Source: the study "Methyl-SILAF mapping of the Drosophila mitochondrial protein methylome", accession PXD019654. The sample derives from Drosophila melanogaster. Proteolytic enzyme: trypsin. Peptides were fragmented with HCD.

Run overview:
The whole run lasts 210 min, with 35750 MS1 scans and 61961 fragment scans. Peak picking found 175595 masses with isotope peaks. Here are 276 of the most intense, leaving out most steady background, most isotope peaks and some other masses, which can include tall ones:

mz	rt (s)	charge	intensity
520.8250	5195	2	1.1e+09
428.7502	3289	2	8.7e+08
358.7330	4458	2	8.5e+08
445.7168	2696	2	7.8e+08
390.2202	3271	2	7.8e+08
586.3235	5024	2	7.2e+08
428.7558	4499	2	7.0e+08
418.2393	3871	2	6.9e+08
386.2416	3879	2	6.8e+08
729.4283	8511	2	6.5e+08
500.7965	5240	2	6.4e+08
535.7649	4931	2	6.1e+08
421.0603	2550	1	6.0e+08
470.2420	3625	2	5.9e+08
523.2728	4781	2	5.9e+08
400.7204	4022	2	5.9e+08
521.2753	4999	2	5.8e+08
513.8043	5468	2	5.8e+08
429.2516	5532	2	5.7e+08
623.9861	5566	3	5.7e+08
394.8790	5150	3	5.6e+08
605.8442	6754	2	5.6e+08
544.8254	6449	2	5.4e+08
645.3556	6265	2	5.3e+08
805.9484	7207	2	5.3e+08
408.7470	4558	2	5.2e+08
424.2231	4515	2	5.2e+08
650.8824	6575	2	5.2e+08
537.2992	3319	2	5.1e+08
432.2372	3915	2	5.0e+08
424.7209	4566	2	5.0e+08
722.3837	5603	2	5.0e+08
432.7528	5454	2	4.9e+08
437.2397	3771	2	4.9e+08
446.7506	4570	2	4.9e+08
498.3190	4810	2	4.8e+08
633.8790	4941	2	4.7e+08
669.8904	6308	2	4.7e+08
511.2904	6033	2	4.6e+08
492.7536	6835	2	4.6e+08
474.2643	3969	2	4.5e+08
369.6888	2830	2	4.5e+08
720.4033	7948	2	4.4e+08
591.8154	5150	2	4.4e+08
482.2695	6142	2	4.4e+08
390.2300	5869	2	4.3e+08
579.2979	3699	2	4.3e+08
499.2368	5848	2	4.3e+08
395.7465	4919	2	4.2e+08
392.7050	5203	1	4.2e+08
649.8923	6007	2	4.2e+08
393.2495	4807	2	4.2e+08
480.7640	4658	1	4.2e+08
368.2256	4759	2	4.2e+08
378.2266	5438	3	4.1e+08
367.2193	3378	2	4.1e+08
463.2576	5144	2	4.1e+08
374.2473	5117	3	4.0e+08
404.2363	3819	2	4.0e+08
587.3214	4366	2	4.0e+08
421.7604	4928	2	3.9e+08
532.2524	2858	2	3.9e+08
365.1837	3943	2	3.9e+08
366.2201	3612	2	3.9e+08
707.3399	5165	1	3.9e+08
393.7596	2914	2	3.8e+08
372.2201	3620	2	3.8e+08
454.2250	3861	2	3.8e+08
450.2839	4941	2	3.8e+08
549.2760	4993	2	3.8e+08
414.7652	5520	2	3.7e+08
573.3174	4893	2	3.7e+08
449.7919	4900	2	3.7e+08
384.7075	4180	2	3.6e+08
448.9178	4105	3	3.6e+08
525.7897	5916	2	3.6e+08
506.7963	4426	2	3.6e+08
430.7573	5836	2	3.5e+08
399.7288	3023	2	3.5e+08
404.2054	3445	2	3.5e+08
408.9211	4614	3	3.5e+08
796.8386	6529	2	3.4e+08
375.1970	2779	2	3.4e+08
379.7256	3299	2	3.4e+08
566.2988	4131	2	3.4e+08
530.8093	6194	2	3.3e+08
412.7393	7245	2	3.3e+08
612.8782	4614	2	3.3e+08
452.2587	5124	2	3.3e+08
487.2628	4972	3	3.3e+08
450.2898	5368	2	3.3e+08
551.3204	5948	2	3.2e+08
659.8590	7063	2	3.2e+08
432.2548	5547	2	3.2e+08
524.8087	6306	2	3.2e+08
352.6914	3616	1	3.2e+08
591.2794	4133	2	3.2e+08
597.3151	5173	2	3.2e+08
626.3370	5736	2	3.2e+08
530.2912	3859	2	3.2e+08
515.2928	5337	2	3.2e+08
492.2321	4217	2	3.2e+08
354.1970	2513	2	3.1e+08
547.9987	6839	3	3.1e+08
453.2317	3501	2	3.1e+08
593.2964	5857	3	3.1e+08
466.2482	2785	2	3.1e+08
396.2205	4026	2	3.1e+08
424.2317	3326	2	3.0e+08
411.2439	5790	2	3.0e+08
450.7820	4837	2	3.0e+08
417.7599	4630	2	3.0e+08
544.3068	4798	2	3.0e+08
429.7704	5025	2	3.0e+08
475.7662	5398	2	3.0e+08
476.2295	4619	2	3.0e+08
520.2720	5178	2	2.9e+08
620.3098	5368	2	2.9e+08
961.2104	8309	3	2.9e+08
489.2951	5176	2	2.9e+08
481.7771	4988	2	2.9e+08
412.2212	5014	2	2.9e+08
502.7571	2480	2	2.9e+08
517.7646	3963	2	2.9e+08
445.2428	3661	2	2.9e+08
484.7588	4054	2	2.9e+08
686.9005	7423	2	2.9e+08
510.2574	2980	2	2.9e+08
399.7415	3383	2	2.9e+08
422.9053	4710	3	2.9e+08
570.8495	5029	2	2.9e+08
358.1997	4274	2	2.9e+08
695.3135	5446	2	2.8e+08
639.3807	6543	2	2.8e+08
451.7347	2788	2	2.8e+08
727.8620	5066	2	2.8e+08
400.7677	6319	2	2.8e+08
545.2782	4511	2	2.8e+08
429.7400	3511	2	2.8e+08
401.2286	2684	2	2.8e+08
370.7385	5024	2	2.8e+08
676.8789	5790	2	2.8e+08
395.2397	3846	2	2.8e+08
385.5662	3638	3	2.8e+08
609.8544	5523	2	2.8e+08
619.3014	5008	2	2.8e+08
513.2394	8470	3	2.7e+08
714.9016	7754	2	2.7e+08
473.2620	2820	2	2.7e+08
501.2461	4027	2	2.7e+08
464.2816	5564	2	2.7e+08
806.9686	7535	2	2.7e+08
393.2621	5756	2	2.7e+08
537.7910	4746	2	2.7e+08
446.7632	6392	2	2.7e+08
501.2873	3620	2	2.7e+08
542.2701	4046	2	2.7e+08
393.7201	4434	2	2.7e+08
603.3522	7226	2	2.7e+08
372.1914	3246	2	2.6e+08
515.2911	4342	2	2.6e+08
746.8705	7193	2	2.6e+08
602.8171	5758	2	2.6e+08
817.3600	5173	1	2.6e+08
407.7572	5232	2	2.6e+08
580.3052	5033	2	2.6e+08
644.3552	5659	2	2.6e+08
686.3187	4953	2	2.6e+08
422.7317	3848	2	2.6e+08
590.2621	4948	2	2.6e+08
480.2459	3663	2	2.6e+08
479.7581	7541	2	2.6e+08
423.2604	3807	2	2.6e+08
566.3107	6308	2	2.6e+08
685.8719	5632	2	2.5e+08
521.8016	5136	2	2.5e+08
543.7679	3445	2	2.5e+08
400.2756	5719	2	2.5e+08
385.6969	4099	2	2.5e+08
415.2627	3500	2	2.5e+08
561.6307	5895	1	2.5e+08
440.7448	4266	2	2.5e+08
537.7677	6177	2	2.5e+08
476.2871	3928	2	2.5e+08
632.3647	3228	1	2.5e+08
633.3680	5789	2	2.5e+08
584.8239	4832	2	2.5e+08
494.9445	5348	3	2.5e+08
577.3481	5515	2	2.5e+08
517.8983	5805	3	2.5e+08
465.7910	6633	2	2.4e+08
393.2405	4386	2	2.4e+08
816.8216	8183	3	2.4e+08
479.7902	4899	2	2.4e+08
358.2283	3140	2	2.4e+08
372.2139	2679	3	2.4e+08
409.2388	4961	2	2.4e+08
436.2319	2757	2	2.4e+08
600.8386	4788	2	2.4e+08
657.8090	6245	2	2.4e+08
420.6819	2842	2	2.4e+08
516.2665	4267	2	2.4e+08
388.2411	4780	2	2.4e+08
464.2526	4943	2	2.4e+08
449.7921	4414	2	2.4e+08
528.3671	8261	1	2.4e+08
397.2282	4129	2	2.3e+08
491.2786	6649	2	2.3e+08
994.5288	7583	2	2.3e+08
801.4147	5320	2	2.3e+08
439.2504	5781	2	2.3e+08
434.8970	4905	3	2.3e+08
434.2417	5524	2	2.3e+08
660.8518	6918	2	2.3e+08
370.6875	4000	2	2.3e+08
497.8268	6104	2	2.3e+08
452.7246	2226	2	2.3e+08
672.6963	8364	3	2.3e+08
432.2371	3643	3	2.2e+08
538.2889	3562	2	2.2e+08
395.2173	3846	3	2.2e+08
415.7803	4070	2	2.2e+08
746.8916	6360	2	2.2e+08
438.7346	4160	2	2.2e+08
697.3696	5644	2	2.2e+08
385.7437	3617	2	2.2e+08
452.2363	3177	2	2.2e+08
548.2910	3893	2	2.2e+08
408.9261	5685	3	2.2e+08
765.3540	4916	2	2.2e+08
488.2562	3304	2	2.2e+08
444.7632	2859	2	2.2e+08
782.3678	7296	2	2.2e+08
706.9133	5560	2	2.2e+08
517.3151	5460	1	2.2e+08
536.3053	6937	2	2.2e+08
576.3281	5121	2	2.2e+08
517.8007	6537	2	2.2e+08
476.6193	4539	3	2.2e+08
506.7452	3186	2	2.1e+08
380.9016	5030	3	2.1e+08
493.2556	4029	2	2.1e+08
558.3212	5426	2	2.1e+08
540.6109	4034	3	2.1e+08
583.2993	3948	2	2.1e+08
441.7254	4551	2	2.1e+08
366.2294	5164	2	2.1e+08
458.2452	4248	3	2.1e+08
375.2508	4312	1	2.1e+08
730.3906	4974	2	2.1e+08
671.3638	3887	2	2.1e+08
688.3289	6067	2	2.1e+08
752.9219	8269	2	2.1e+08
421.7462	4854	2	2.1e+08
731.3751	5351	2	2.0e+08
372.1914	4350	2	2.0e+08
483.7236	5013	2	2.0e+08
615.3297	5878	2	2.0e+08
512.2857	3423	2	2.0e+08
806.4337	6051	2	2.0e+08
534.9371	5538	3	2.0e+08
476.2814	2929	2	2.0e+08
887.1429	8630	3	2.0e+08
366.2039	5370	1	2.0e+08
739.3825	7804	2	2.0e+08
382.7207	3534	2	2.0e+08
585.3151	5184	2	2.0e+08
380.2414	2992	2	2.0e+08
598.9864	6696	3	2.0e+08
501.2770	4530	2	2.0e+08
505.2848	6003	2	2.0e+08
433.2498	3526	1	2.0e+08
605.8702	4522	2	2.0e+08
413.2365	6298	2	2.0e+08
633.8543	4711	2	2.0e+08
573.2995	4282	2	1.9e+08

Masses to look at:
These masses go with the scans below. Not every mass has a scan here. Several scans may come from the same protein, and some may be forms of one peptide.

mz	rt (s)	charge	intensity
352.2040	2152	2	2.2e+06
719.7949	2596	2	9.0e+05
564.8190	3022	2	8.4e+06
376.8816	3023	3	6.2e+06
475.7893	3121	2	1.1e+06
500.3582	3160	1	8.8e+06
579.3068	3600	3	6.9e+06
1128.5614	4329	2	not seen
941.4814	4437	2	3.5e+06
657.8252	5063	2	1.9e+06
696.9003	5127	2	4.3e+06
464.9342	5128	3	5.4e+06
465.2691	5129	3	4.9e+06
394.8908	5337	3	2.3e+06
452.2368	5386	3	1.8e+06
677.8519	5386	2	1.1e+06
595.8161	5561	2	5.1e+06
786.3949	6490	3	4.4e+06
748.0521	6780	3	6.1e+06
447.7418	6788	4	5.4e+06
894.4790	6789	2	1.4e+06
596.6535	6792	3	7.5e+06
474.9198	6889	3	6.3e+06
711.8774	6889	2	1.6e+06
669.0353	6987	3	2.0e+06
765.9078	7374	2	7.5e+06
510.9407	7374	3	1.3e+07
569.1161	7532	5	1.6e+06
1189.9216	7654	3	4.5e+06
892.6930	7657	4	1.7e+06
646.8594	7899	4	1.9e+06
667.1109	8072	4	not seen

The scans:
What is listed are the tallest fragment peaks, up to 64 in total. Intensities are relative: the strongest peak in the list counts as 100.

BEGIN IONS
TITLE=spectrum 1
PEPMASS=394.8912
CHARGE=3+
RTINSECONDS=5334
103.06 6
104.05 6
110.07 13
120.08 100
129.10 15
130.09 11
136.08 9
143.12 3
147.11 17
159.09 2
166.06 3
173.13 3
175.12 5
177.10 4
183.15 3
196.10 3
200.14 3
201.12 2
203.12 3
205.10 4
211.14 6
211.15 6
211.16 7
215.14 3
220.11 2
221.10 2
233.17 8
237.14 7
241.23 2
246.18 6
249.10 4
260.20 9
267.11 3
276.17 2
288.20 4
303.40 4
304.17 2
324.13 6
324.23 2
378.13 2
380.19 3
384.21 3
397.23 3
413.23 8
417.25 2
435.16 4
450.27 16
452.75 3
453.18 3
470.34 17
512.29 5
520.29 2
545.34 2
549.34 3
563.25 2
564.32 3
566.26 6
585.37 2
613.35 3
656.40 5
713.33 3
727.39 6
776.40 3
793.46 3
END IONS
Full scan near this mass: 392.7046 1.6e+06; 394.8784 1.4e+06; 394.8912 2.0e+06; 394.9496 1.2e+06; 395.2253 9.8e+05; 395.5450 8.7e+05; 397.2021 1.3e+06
First choice: FLEHADPLLK
Posterior probability: 0.99
Other candidates: none
Protein: AFG3 like matrix AAA peptidase subunit 2, isoform A (Afg3l2, Q8T4G5)
Identified fragments: imm H = 110.07, imm F = 120.08, y1-H2O = 129.10, y1-NH3 = 130.09, y1 = 147.11, int(PL-CO) = 183.15, int(PL) = 211.14, a2 = 233.17, int(EH-H2O) = 249.10, y2 = 260.20, int(EH) = 267.11, int(HAD) = 324.13, int(PLL) = 324.23, int(LEH) = 380.19, y7^2 = 397.23, y8-H2O^2 = 452.75, int(EHAD) = 453.18, y4 = 470.34, y5 = 585.37, y6 = 656.40, b6 = 713.33, y7 = 793.46

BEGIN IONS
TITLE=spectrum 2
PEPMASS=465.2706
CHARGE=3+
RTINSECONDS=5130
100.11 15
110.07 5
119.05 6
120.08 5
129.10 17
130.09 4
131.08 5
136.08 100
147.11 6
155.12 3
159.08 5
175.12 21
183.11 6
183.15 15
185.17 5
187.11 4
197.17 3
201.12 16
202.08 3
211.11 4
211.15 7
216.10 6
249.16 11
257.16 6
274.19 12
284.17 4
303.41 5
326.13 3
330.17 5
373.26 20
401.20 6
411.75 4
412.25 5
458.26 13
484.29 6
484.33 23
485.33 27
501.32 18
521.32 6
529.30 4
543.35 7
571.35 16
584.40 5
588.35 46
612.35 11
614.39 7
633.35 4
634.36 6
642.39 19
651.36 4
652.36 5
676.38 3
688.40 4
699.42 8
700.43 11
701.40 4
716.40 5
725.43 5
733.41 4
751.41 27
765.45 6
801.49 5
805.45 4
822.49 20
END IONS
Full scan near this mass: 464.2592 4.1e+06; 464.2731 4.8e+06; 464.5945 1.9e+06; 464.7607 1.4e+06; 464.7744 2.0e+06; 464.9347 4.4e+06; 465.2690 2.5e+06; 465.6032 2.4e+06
First choice: KITDIAYSQVVR via the M+1 peak
Posterior probability: 0.99
Other candidates: none
Protein: AFG3 like matrix AAA peptidase subunit 2, isoform A (Afg3l2, Q8T4G5)
Identified fragments: imm Y = 136.08, y1 = 175.12, int(SQ) = 216.10, y2-NH3 = 257.16, y2 = 274.19, int(ITD) = 330.17, y3 = 373.26, int(TDIA) = 401.20, b4 = 458.26, y4-NH3 = 484.29, y4 = 501.32, a5 = 543.35, b5 = 571.35, y5 = 588.35, a6 = 614.39, b6 = 642.39, y6-H2O = 733.41, y6 = 751.41, b7 = 805.45

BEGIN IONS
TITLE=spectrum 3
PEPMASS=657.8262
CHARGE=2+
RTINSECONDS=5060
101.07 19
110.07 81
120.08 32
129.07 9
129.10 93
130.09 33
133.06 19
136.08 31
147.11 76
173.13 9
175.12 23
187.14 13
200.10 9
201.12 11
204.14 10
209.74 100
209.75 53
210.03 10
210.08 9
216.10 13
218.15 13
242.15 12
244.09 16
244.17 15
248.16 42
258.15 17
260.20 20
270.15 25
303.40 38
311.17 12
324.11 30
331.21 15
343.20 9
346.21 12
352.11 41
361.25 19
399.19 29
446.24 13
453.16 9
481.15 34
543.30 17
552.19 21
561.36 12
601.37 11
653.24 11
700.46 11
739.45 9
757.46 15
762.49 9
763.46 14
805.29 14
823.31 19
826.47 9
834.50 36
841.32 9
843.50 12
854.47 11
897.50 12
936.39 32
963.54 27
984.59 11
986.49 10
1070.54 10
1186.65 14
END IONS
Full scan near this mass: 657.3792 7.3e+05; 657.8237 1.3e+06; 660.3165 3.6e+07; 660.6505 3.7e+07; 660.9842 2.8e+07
First choice: C(+39.99)AHEATTSLLTK
Posterior probability: 0.70
Other candidates: none
Protein: AFG3 like matrix AAA peptidase subunit 2, isoform A (Afg3l2, Q8T4G5), if the peptide is right
Identified fragments: imm H = 110.07, y1-H2O = 129.10, y1-NH3 = 130.09, y1 = 147.11, y2 = 248.16, a3 = 324.11, b3 = 352.11, y3 = 361.25, a4 = 453.16, b4 = 481.15, b5 = 552.19, y5 = 561.36, b6 = 653.24, y7 = 763.46, b8-H2O = 823.31, y8 = 834.50, b8 = 841.32, b9-H2O = 936.39, y9 = 963.54

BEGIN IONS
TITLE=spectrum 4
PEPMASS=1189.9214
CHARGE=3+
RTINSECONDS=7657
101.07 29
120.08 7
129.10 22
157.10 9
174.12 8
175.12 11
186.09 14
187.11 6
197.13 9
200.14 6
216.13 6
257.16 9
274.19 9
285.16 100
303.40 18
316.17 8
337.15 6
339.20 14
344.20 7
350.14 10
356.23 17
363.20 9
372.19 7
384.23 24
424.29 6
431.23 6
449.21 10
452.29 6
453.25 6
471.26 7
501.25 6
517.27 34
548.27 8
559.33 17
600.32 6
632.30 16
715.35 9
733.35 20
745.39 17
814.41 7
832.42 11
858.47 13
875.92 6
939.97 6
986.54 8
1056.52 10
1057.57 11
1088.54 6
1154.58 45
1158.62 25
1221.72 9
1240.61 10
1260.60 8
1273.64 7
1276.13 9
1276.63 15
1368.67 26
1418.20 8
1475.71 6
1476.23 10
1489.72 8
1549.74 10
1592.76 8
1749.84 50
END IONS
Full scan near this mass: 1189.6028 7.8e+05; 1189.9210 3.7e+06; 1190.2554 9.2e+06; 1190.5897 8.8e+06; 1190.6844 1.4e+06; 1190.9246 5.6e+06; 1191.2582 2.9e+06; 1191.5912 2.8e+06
First choice: VGQVSFDVGQAGDPVFSKPYSEDTAQLIDNEVR
Posterior probability: 0.99
Other candidates: none
Protein: AFG3 like matrix AAA peptidase subunit 2, isoform A (Afg3l2, Q8T4G5)
Identified fragments: imm Q = 101.07, imm F = 120.08, a2 = 129.10, b2 = 157.10, y1 = 175.12, int(GQ) = 186.09, int(VS) = 187.11, int(PV) = 197.13, int(SK) = 216.13, a3 = 257.16, y2 = 274.19, b3 = 285.16, int(PVF) = 344.20, int(SFD) = 350.14, a4 = 356.23, int(FSK) = 363.20, int(GQVS) = 372.19, b4 = 384.23, int(PVFS) = 431.23, int(VSFD) = 449.21, b5-H2O = 453.25, b5 = 471.26, y4 = 517.27, int(PVFSK) = 559.33, b6-H2O = 600.32, y5 = 632.30, b7-H2O = 715.35, b7 = 733.35, y6 = 745.39, b8-H2O = 814.41, b8 = 832.42, y7 = 858.47, y8 = 986.54, y18^2 = 1056.52, y9 = 1057.57, b11 = 1088.54, y20^2 = 1154.58, y10 = 1158.62, y22^2 = 1240.61, b13 = 1260.60, y11 = 1273.64, y23^2 = 1276.13, y23^2 iso1 = 1276.63, y25^2 = 1368.67, y26^2 = 1418.20, y27^2 = 1475.71, y13 = 1489.72, y29^2 = 1592.76, y15 = 1749.84

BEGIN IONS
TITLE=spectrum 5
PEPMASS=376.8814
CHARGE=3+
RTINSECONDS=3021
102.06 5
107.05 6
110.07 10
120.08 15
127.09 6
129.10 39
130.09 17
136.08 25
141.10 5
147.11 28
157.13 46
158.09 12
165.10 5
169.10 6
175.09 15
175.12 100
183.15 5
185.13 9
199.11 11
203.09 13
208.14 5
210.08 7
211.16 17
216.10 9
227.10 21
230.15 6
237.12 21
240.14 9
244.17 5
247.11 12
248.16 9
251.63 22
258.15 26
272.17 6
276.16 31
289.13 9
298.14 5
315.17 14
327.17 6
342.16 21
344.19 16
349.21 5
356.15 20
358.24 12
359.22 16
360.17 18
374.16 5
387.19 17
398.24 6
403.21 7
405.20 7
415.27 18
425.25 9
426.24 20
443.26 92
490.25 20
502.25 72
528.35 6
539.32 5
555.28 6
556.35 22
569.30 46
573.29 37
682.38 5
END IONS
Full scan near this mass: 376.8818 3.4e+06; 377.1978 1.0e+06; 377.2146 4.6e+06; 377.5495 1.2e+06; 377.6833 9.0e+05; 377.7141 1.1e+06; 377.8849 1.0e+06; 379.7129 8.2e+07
First choice: KTNVLAPEEK
Posterior probability: 0.99
Other candidates: none
Protein: AFG3 like matrix AAA peptidase subunit 2, isoform A (Afg3l2, Q8T4G5)
Identified fragments: imm E = 102.06, y1-H2O = 129.10, y1-NH3 = 130.09, y1 = 147.11, b2 = 230.15, y4^2 = 251.63, y2-H2O = 258.15, y2 = 276.16, int(APE) = 298.14, int(TNV) = 315.17, b3-NH3 = 327.17, b3 = 344.19, int(PEE) = 356.15, y3-H2O = 387.19, int(NVLA) = 398.24, y3 = 405.20, a4 = 415.27, b4-H2O = 425.25, b4-NH3 = 426.24, b4 = 443.26, y4 = 502.25, a5 = 528.35, b5-NH3 = 539.32, y5-H2O = 555.28, b5 = 556.35, y5 = 573.29

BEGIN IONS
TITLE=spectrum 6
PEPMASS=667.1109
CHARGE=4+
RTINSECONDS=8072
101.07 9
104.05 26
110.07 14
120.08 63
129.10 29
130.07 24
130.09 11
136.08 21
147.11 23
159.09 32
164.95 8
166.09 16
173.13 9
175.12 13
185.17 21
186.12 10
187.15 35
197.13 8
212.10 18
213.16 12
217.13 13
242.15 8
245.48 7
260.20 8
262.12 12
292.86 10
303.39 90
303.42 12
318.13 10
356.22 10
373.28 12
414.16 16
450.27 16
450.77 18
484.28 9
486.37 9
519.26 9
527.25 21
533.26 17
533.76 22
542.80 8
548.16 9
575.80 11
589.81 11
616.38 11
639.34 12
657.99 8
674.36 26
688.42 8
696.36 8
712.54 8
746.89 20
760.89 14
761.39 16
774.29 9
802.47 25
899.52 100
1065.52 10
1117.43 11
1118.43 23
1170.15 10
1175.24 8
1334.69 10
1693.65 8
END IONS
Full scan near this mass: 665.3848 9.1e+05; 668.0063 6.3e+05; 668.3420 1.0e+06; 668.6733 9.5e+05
First choice: VIAYHESGHALVGWMLPNSDILLK via the M+2 peak
Posterior probability: 0.99
Other candidates: none
Protein: EG:100G10.7 protein (Spg7, O76867)
Identified fragments: imm M = 104.05, imm H = 110.07, y1-H2O = 129.10, y1-NH3 = 130.09, imm Y = 136.08, y1 = 147.11, imm W = 159.09, a2 = 185.17, y3^2 = 187.15, int(PN) = 212.10, b2 = 213.16, y2 = 260.20, int(WM) = 318.13, y3 = 373.28, int(PNSD) = 414.16, y8^2 = 450.27, y8^2 iso1 = 450.77, y4 = 486.37, int(PNSDI) = 527.25, b10^2 = 533.26, b10^2 iso1 = 533.76, b11^2 = 589.81, b12^2 = 639.34, y6 = 688.42, b14^2 = 760.89, b14^2 iso1 = 761.39, y7 = 802.47, y8 = 899.52, b10 = 1065.52, b13 = 1334.69

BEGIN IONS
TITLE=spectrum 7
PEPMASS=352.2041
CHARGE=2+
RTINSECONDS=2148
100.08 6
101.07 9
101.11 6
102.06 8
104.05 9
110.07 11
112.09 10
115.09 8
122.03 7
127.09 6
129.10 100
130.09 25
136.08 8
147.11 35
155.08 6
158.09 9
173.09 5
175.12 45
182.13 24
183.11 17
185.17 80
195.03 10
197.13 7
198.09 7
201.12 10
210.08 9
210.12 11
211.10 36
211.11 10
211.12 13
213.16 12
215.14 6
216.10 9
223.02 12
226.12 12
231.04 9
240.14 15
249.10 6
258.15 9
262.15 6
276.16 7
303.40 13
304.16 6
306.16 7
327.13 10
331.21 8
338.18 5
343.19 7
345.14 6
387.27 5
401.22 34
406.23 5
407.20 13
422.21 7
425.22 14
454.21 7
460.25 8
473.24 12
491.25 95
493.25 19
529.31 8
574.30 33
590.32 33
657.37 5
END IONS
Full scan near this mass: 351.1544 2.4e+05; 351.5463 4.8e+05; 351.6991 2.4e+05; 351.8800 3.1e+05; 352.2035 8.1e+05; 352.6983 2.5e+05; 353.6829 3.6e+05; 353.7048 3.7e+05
First choice: LVGGTEK
Posterior probability: 0.95
Other candidates: none
Protein: EG:100G10.7 protein (Spg7, O76867)
Identified fragments: imm K = 101.11, imm E = 102.06, y1-H2O = 129.10, y1-NH3 = 130.09, y1 = 147.11, a2 = 185.17, int(GGT-H2O) = 198.09, b2 = 213.16, int(GGT) = 216.10, y2-H2O = 258.15, y2 = 276.16, int(GGTE) = 345.14, y5-H2O = 473.24, y5 = 491.25, y6 = 590.32

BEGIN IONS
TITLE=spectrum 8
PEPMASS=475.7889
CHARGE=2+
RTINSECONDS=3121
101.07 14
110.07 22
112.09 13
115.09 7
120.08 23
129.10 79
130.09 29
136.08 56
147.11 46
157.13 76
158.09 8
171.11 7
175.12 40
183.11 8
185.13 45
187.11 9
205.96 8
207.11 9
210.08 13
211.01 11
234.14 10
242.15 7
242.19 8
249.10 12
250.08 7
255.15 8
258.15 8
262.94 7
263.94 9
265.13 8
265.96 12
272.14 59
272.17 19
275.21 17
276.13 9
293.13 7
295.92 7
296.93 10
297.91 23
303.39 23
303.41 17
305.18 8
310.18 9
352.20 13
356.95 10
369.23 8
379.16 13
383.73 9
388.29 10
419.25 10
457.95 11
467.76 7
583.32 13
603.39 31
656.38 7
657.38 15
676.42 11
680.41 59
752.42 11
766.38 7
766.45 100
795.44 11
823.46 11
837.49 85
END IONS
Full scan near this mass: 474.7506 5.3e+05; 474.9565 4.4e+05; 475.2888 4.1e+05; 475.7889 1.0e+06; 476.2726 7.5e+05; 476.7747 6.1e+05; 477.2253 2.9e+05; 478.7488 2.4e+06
First choice: IAYSQIKK
Posterior probability: 0.99
Other candidates: none
Protein: EG:100G10.7 protein (Spg7, O76867)
Identified fragments: imm Q = 101.07, y1-H2O = 129.10, y1-NH3 = 130.09, imm Y = 136.08, y1 = 147.11, a2 = 157.13, b2 = 185.13, int(QI) = 242.15, int(IK) = 242.19, y2 = 275.21, int(YSQ) = 379.16, y6^2 = 383.73, y3 = 388.29, y7^2 = 419.25, y5 = 603.39, y6 = 766.45, y7 = 837.49
Further peaks fit a co-eluting peptide: RDPITPPR, 2+, precursor 476.27. Ions: y1 = 175.12, b2 = 272.14, y2 = 272.17, y3 = 369.23, b5 = 583.32, y6 = 680.41, y7 = 795.44

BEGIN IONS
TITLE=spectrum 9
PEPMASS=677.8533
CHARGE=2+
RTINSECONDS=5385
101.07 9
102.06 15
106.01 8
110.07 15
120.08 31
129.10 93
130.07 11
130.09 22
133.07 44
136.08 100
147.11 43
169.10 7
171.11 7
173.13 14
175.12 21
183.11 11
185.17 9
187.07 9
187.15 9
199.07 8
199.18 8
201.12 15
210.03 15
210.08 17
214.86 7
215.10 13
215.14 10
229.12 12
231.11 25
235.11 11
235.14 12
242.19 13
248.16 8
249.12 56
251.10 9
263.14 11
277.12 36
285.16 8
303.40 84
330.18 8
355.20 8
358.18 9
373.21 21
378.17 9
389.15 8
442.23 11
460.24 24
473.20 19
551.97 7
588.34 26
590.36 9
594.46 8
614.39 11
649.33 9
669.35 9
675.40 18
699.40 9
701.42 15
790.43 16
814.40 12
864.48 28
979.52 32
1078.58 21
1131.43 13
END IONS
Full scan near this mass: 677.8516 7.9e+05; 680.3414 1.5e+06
First choice: EFVDYLKSPEK
Posterior probability: 0.99
Other candidates: none
Protein: EG:100G10.7 protein (Spg7, O76867)
Identified fragments: a1 = 102.06, imm F = 120.08, y1-H2O = 129.10, y1-NH3 = 130.09, imm Y = 136.08, y1 = 147.11, int(VD) = 215.10, int(LK) = 242.19, a2 = 249.12, b2 = 277.12, y3-H2O = 355.20, b3-H2O = 358.18, y3 = 373.21, int(VDY) = 378.17, y4-H2O = 442.23, y4 = 460.24, b4-H2O = 473.20, y5 = 588.34, y6 = 701.42, y7 = 864.48, y8 = 979.52, y9 = 1078.58

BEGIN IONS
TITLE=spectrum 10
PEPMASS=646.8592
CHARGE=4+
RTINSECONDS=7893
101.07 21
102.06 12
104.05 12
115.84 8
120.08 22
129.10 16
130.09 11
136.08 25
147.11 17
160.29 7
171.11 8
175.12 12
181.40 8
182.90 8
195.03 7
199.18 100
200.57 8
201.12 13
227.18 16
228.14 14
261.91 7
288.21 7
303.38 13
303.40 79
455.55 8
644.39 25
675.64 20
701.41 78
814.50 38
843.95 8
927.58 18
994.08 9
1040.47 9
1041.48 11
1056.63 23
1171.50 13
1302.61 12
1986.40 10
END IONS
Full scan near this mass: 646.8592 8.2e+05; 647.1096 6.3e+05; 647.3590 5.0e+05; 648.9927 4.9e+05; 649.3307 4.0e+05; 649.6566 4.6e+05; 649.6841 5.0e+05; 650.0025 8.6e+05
First choice: LLQNEVLSRDDMIELLGPRPFK via the M+1 peak
Posterior probability: 0.90
Other candidates: none
Protein: AFG3 like matrix AAA peptidase subunit 2, isoform A (Afg3l2, Q8T4G5)
Identified fragments: imm Q = 101.07, imm E = 102.06, imm M = 104.05, imm F = 120.08, y1-H2O = 129.10, y1-NH3 = 130.09, y1 = 147.11, int(LG) = 171.11, a2 = 199.18, int(LS) = 201.12, b2 = 227.18, y5 = 644.39, y6 = 701.41, y7 = 814.50, y14^2 = 843.95, y8 = 927.58, y9 = 1056.63

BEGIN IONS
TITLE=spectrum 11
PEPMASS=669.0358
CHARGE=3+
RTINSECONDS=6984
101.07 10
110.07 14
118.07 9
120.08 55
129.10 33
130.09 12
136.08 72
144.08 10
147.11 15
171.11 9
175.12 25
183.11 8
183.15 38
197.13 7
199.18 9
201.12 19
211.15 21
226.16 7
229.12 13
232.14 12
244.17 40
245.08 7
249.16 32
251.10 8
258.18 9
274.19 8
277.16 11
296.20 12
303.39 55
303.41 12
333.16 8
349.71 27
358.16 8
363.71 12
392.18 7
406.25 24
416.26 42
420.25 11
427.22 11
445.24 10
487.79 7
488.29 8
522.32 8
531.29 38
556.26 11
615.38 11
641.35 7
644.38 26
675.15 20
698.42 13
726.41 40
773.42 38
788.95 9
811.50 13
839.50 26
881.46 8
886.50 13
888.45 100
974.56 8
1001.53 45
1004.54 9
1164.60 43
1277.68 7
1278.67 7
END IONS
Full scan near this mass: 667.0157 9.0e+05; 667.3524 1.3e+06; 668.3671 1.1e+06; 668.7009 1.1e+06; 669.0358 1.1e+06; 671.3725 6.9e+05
First choice: KRAPC(+57.02)IIYIDEIDAIGR via the M+2 peak
Posterior probability: 0.99
Other candidates: none
Protein: EG:100G10.7 protein (Spg7, O76867)
Identified fragments: imm Y = 136.08, int(IG) = 171.11, y1 = 175.12, int(ID-CO) = 201.12, int(ID) = 229.12, y2 = 232.14, int(DE) = 245.08, int(IY-CO) = 249.16, int(IY) = 277.16, int(IDE) = 358.16, b6^2 = 363.71, int(YID) = 392.18, y4 = 416.26, b7^2 = 420.25, y5 = 531.29, y6 = 644.38, a6 = 698.42, b6 = 726.41, y7 = 773.42, a7 = 811.50, b7 = 839.50, y8 = 888.45, y9 = 1001.53, y10 = 1164.60, y11 = 1277.68, y11 iso1 = 1278.67

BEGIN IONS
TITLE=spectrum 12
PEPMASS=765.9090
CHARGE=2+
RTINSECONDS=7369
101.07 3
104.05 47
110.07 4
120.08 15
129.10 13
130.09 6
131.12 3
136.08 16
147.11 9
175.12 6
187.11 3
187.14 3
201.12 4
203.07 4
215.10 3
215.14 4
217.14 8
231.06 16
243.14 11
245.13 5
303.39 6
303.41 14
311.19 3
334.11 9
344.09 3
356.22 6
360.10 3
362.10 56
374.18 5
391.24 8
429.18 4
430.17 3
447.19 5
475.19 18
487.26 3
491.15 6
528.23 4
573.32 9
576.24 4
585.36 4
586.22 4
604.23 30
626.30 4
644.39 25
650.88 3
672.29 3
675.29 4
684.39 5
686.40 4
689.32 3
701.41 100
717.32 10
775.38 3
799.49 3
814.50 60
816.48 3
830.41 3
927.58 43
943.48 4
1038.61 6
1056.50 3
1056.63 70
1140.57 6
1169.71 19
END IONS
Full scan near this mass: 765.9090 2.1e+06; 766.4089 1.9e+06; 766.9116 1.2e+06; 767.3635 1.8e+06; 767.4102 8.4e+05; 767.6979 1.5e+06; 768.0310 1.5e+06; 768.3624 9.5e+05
First choice: DDMIELLGPRPFK
Posterior probability: 0.99
Other candidates: none
Protein: AFG3 like matrix AAA peptidase subunit 2, isoform A (Afg3l2, Q8T4G5)
Identified fragments: imm M = 104.05, imm F = 120.08, y1-H2O = 129.10, y1-NH3 = 130.09, y1 = 147.11, a2 = 203.07, int(IE-CO) = 215.14, int(MI-CO) = 217.14, b2 = 231.06, int(IE) = 243.14, int(MI) = 245.13, int(GPR) = 311.19, a3 = 334.11, b3-H2O = 344.09, int(IEL) = 356.22, b3 = 362.10, int(MIE) = 374.18, y3 = 391.24, a4 = 447.19, b4 = 475.19, int(MIEL) = 487.26, a5 = 576.24, y10^2 = 585.36, b5-H2O = 586.22, b5 = 604.23, y5 = 644.39, y11^2 = 650.88, y6-NH3 = 684.39, a6 = 689.32, y6 = 701.41, b6 = 717.32, y7 = 814.50, b7 = 830.41, y8 = 927.58, y9-H2O = 1038.61, y9 = 1056.63, b10 = 1140.57, y10 = 1169.71

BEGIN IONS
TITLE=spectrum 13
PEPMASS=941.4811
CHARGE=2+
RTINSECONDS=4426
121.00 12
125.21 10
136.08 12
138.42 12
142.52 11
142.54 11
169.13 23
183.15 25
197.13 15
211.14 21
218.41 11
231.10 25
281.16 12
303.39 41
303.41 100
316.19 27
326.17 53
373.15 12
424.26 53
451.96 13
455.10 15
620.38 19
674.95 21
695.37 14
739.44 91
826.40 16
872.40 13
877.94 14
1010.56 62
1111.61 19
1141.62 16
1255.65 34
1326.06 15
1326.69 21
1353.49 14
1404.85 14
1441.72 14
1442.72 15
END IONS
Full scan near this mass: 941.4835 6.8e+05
First choice: TEPLDAGSTPSSPPTKPVT
Posterior probability: 0.90
Other candidates: none
Protein: AFG3 like matrix AAA peptidase subunit 2, isoform A (Afg3l2, Q8T4G5)
Identified fragments: b2 = 231.10, y3 = 316.19, int(PLD) = 326.17, int(PPTK) = 424.26, int(PPTKPV) = 620.38, y7 = 739.44, b9 = 872.40, y10 = 1010.56, y11 = 1111.61, y13 = 1255.65, y14 = 1326.69, y15 = 1441.72, y15 iso1 = 1442.72

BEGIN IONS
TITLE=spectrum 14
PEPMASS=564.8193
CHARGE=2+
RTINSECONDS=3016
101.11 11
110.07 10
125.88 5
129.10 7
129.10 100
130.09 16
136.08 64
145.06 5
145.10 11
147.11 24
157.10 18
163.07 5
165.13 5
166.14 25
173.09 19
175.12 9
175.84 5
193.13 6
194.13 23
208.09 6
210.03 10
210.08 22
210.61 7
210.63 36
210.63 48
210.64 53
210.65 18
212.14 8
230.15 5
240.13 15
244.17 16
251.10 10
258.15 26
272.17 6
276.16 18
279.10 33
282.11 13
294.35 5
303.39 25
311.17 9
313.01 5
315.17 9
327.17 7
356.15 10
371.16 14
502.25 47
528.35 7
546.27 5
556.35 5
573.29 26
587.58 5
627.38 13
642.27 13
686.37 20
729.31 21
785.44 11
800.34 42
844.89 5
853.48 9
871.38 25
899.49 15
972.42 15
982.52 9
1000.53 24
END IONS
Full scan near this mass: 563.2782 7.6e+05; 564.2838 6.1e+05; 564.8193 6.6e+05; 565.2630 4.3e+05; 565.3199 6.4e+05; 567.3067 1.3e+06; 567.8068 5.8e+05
The same neutral mass as scan 5, in a different charge state and at about the same time. The peaks in common include scan 5's b2, b5, y1, y2, y4 and y5.
First choice: KTNVLAPEEK
Posterior probability: 0.99
Other candidates: none
Protein: AFG3 like matrix AAA peptidase subunit 2, isoform A (Afg3l2, Q8T4G5)
Identified fragments: a1 = 101.11, y1-H2O = 129.10, y1-NH3 = 130.09, y1 = 147.11, b2-H2O = 212.14, b2 = 230.15, y2-H2O = 258.15, y2 = 276.16, int(TNV) = 315.17, b3-NH3 = 327.17, int(PEE) = 356.15, y4 = 502.25, a5 = 528.35, b5 = 556.35, y5 = 573.29, b6 = 627.38, y6 = 686.37, y7 = 785.44, b8 = 853.48, y8 = 899.49, b9 = 982.52, y9 = 1000.53

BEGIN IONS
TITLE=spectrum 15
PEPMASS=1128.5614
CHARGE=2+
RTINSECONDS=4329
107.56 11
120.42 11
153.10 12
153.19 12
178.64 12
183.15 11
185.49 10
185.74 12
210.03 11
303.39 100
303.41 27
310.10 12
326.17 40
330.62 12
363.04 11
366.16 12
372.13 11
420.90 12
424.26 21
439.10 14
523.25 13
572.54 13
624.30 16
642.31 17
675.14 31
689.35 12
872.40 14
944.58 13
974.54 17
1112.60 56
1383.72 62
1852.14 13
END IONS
First choice: TEPLDAGSTPSSPPTKPVTAQSS via the M+1 peak
Posterior probability: 0.60
Other candidates: none
Protein: AFG3 like matrix AAA peptidase subunit 2, isoform A (Afg3l2, Q8T4G5), if the peptide is right
Identified fragments: int(PLD) = 326.17, int(PPTK) = 424.26, y7 = 689.35, b9 = 872.40, y11 = 1112.60, y14 = 1383.72

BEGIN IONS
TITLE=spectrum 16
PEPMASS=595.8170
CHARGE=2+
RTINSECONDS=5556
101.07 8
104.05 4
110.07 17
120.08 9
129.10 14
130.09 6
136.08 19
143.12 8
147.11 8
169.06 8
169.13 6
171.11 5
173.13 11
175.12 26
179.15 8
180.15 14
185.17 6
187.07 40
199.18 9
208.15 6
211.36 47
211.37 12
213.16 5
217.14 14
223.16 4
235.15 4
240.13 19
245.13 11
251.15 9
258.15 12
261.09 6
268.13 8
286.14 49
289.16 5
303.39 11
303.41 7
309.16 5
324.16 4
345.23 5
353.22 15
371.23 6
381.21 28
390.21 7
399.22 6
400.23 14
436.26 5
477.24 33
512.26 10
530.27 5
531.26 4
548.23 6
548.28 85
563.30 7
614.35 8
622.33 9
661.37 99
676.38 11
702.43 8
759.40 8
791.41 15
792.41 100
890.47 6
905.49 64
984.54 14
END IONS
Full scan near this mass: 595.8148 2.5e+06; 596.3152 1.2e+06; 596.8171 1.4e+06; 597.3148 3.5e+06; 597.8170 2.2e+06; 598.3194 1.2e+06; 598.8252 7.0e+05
First choice: EGVLMLASTNR
Posterior probability: 0.99
Other candidates: none
Protein: EG:100G10.7 protein (Spg7, O76867)
Identified fragments: imm M = 104.05, b2-H2O = 169.06, y1 = 175.12, int(VL-CO) = 185.17, b2 = 187.07, int(VL) = 213.16, int(LM-CO) = 217.14, int(LM) = 245.13, a3 = 258.15, b3-H2O = 268.13, b3 = 286.14, y2 = 289.16, a4 = 371.23, b4-H2O = 381.21, y3 = 390.21, b4 = 399.22, y4 = 477.24, b5-H2O = 512.26, b5 = 530.27, y5-NH3 = 531.26, y5 = 548.28, y6 = 661.37, y7 = 792.41, y8 = 905.49

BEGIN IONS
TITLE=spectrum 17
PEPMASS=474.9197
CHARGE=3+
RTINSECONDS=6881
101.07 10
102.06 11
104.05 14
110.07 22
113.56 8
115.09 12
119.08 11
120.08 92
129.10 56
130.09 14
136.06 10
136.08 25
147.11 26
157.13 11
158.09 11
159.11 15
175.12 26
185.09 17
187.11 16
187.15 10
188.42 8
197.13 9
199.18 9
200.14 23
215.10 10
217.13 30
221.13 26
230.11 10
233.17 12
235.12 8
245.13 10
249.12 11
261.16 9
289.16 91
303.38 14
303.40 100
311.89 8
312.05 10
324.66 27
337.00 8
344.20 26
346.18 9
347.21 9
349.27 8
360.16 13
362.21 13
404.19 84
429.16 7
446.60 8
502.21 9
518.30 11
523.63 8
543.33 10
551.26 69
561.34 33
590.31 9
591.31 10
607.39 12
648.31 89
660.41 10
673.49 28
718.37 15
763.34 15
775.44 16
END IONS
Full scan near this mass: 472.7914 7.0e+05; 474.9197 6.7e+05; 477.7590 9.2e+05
First choice: AKFTLVDPFDGGR
Posterior probability: 0.99
Other candidates: none
Protein: EG:100G10.7 protein (Spg7, O76867)
Identified fragments: imm F = 120.08, y1-NH3 = 158.09, y1 = 175.12, int(VD-CO) = 187.11, b2 = 200.14, int(VD) = 215.10, int(PF-CO) = 217.13, int(FT-CO) = 221.13, int(PF) = 245.13, int(FT) = 249.12, y3 = 289.16, y6^2 = 324.66, int(FTL-H2O) = 344.20, b3 = 347.21, int(DPF) = 360.16, int(FTL) = 362.21, y4 = 404.19, b5-H2O = 543.33, y5 = 551.26, b5 = 561.34, y6 = 648.31, b6 = 660.41, y7 = 763.34, b7 = 775.44

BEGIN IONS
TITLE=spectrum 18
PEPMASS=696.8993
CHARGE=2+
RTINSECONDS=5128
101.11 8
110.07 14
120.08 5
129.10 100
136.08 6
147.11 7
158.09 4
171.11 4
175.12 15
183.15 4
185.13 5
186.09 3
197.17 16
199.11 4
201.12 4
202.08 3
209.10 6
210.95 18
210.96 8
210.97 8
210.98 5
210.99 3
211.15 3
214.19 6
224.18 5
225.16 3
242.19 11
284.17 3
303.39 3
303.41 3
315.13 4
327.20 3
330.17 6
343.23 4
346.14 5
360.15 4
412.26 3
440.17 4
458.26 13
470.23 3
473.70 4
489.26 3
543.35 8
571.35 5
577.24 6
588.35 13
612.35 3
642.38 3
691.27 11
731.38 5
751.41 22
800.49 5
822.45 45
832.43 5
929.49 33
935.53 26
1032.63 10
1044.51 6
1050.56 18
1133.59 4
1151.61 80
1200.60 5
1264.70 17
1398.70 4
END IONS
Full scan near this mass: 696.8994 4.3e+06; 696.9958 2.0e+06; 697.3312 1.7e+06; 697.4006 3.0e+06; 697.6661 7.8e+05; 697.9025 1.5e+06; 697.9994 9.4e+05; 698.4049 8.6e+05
First choice: KITDIAYSQVVR
Posterior probability: 0.99
Other candidates: none
Protein: AFG3 like matrix AAA peptidase subunit 2, isoform A (Afg3l2, Q8T4G5)
Identified fragments: a1 = 101.11, imm Y = 136.08, y1-NH3 = 158.09, y1 = 175.12, int(IA) = 185.13, a2 = 214.19, b2-H2O = 224.18, b2-NH3 = 225.16, b2 = 242.19, int(QVV) = 327.20, int(ITD) = 330.17, b3 = 343.23, b4 = 458.26, a5 = 543.35, b5 = 571.35, y5 = 588.35, b6 = 642.38, y6 = 751.41, y7 = 822.45, y8 = 935.53, y9 = 1050.56, y10 = 1151.61, y11 = 1264.70

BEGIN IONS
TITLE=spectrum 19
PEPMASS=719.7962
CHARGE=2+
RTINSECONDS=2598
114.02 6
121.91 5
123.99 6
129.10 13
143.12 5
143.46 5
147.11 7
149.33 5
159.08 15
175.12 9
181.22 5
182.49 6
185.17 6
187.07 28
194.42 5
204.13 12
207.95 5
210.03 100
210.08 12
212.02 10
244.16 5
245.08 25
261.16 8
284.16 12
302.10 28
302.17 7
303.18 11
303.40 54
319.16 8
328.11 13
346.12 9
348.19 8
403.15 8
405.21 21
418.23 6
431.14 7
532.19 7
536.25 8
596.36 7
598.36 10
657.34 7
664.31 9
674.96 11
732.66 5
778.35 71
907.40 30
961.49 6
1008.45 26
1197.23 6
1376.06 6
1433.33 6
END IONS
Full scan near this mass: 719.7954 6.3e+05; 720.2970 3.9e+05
First choice: DADETEGGGAMGSGGK
Posterior probability: 0.99
Other candidates: none
Protein: EG:100G10.7 protein (Spg7, O76867)
Identified fragments: y1-H2O = 129.10, y1 = 147.11, a2 = 159.08, b2 = 187.07, y2 = 204.13, int(DE) = 245.08, y3 = 261.16, b3 = 302.10, int(DET-H2O) = 328.11, int(DET) = 346.12, y4 = 348.19, a4 = 403.15, y5 = 405.21, b4 = 431.14, b5 = 532.19, y6 = 536.25, y8 = 664.31, y10 = 778.35, y11 = 907.40, y12 = 1008.45

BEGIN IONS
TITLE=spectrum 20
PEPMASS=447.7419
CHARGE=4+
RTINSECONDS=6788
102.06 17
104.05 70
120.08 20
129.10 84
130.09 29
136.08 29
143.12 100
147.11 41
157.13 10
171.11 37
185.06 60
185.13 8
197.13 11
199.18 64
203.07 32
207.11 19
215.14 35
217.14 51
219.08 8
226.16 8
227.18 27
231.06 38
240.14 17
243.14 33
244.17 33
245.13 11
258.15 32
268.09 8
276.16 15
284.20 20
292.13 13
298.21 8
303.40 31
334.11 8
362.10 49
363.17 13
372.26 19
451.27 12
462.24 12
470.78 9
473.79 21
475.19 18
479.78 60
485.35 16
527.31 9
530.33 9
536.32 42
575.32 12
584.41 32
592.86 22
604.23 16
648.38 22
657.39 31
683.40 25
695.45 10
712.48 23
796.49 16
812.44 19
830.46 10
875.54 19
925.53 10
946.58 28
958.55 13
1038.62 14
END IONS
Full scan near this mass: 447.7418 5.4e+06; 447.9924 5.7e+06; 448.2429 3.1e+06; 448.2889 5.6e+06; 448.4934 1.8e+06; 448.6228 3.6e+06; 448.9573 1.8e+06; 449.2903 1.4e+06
Relative to scan 12, this peptide measures about 257.14 Da heavier. The peaks in common include scan 12's b2, b3, b4, b5 and y1. Shifted by that mass: that scan's y3 to 648.38 (y5 here), y6 to 958.55 (y8 here).
First choice: DDMIELLGPRPFKEK
Posterior probability: 0.99
Other candidates: none
Protein: AFG3 like matrix AAA peptidase subunit 2, isoform A (Afg3l2, Q8T4G5)
Identified fragments: imm E = 102.06, imm M = 104.05, imm F = 120.08, y1-H2O = 129.10, y1-NH3 = 130.09, y1 = 147.11, a2 = 203.07, b2 = 231.06, y2-H2O = 258.15, y2 = 276.16, int(LLG) = 284.20, a3 = 334.11, b3 = 362.10, y7^2 = 451.27, y8-H2O^2 = 470.78, b4 = 475.19, y8^2 = 479.78, y9-H2O^2 = 527.31, y9^2 = 536.32, y10^2 = 592.86, b5 = 604.23, y5 = 648.38, y11^2 = 657.39, y8 = 958.55

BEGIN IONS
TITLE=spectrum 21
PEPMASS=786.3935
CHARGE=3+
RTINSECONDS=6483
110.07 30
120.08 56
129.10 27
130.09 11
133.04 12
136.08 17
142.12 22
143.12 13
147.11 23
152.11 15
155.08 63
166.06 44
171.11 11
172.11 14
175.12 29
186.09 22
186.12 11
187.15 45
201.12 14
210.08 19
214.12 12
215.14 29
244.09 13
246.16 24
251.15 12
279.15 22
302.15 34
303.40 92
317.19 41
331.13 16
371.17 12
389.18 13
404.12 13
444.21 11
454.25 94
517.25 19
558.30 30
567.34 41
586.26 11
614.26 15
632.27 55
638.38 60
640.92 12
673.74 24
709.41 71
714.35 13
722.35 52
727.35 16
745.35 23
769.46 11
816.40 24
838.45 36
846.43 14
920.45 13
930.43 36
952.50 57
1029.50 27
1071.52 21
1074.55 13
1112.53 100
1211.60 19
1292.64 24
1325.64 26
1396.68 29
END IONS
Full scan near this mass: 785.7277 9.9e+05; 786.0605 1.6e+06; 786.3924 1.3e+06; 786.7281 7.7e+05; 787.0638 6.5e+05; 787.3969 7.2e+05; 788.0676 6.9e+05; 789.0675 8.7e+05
First choice: LTPGFSGADIANVC(+57.02)NEAALHAAR via the M+2 peak
Posterior probability: 0.99
Other candidates: none
Protein: EG:100G10.7 protein (Spg7, O76867)
Identified fragments: imm H = 110.07, imm F = 120.08, imm C(cam) = 133.04, int(PG) = 155.08, y1 = 175.12, int(AN) = 186.09, int(NV-CO) = 186.12, a2 = 187.15, int(NV) = 214.12, b2 = 215.14, int(NE) = 244.09, y2 = 246.16, int(LH) = 251.15, int(PGF) = 302.15, y3 = 317.19, int(SGAD) = 331.13, int(PGFS) = 389.18, int(C(+57.02)NE) = 404.12, y4 = 454.25, int(PGFSGA) = 517.25, y5 = 567.34, y6 = 638.38, y7 = 709.41, y21^3 = 714.35, y8 = 838.45, y18^2 = 920.45, y9 = 952.50, y10 = 1112.53, y11 = 1211.60, y12 = 1325.64, y13 = 1396.68

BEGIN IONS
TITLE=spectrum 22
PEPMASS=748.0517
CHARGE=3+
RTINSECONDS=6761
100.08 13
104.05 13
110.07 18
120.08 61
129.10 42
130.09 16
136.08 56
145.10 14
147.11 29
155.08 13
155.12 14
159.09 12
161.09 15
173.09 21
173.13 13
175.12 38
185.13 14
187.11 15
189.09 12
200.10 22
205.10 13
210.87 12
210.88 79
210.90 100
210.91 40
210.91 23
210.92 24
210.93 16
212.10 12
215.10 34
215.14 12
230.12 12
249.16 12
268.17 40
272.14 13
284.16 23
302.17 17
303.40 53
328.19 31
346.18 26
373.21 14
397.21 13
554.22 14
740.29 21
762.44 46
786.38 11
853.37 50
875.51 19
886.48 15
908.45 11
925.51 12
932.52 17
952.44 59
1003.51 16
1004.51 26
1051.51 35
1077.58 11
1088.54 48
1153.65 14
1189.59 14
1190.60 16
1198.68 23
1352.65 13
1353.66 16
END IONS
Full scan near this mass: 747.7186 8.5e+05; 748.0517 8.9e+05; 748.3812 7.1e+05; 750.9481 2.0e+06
First choice: TSLALGFAQYTPSEQHLYSK via the M+1 peak
Posterior probability: 0.90
Other candidates: none
Protein: EG:100G10.7 protein (Spg7, O76867)
Identified fragments: imm H = 110.07, imm F = 120.08, y1-H2O = 129.10, y1-NH3 = 130.09, imm Y = 136.08, y1 = 147.11, a2 = 161.09, b2 = 189.09, b3-H2O = 284.16, b3 = 302.17, b4 = 373.21, y3 = 397.21, b18^2 = 1004.51, y9 = 1088.54, y10 = 1189.59, y10 iso1 = 1190.60, y11 = 1352.65, y11 iso1 = 1353.66

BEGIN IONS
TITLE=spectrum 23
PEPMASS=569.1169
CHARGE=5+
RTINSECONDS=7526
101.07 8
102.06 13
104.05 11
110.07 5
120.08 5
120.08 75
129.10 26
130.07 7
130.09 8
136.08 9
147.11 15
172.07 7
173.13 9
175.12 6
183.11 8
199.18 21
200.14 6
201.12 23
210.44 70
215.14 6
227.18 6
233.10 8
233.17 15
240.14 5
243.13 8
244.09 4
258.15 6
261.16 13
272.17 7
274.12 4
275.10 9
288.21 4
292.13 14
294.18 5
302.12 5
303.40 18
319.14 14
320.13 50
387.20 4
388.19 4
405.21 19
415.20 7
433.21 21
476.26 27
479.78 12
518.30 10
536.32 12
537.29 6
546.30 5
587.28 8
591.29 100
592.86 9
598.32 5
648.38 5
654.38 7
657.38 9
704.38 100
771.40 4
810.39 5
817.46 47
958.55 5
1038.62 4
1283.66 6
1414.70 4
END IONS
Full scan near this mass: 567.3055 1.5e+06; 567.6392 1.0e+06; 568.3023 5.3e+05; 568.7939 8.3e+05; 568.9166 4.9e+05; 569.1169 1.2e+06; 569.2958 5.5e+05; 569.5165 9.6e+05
First choice: LLQNEVLSRDDMIELLGPRPFKEK via the M+1 peak
Posterior probability: 0.90
Other candidates: none
Protein: AFG3 like matrix AAA peptidase subunit 2, isoform A (Afg3l2, Q8T4G5)
Identified fragments: imm Q = 101.07, imm E = 102.06, imm M = 104.05, imm F = 120.08, y1-H2O = 129.10, y1-NH3 = 130.09, y1 = 147.11, a2 = 199.18, b2 = 227.18, y2-H2O = 258.15, int(FKE-H2O) = 387.20, int(FKE) = 405.21, y8^2 = 479.78, b9-H2O^2 = 518.30, y9^2 = 536.32, y23^5 = 546.30, y10^2 = 592.86, b5 = 598.32, y5 = 648.38, y11^2 = 657.38, y8 = 958.55, b11 = 1283.66, b12 = 1414.70

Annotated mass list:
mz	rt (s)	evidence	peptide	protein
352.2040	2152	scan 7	LVGGTEK	Spg7
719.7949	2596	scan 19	DADETEGGGAMGSGGK	Spg7
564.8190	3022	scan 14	KTNVLAPEEK	Afg3l2
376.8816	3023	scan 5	KTNVLAPEEK	Afg3l2
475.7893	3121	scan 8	IAYSQIKK	Spg7
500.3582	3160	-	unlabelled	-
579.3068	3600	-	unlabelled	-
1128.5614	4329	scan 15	TEPLDAGSTPSSPPTKPVTAQSS via the M+1 peak (uncertain)	Afg3l2, if the peptide is right
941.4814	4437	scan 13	TEPLDAGSTPSSPPTKPVT	Afg3l2
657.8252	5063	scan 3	C(+39.99)AHEATTSLLTK (uncertain)	Afg3l2, if the peptide is right
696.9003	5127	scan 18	KITDIAYSQVVR	Afg3l2
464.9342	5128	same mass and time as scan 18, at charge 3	KITDIAYSQVVR	Afg3l2
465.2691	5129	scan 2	KITDIAYSQVVR via the M+1 peak	Afg3l2
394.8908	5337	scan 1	FLEHADPLLK	Afg3l2
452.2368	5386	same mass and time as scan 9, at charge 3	EFVDYLKSPEK	Spg7
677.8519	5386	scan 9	EFVDYLKSPEK	Spg7
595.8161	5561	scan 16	EGVLMLASTNR	Spg7
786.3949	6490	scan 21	LTPGFSGADIANVC(+57.02)NEAALHAAR via the M+2 peak	Spg7
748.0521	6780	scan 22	TSLALGFAQYTPSEQHLYSK via the M+1 peak	Spg7
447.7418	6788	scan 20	DDMIELLGPRPFKEK	Afg3l2
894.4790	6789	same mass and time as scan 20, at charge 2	DDMIELLGPRPFKEK	Afg3l2
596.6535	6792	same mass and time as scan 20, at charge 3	DDMIELLGPRPFKEK	Afg3l2
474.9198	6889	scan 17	AKFTLVDPFDGGR	Spg7
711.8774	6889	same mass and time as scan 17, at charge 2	AKFTLVDPFDGGR	Spg7
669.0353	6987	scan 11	KRAPC(+57.02)IIYIDEIDAIGR via the M+2 peak	Spg7
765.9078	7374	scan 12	DDMIELLGPRPFK	Afg3l2
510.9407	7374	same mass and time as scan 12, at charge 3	DDMIELLGPRPFK	Afg3l2
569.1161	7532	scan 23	LLQNEVLSRDDMIELLGPRPFKEK via the M+1 peak	Afg3l2
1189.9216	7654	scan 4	VGQVSFDVGQAGDPVFSKPYSEDTAQLIDNEVR	Afg3l2
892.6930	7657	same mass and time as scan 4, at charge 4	VGQVSFDVGQAGDPVFSKPYSEDTAQLIDNEVR	Afg3l2
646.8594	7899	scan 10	LLQNEVLSRDDMIELLGPRPFK via the M+1 peak	Afg3l2
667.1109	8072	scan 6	VIAYHESGHALVGWMLPNSDILLK via the M+2 peak	Spg7

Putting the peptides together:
- Scans 1, 2, 4, 5, 10, 12, 13, 14, 18, 20 and 23: 9 peptides of AFG3 like matrix AAA peptidase subunit 2, isoform A (Afg3l2, Q8T4G5). These scans cover residues 577-586, 602-611, 670-681, 688-720, 748-771 and 804-822 of its 826 residues. Scans 3 and 15 may belong here too.
- Scans 6, 7, 8, 9, 11, 16, 17, 19, 21 and 22: 10 peptides of EG:100G10.7 protein (Spg7, O76867). These scans cover residues 324-336, 355-365, 431-447, 481-491, 546-568, 586-592, 604-627, 634-653, 691-698 and 712-727 of its 819 residues.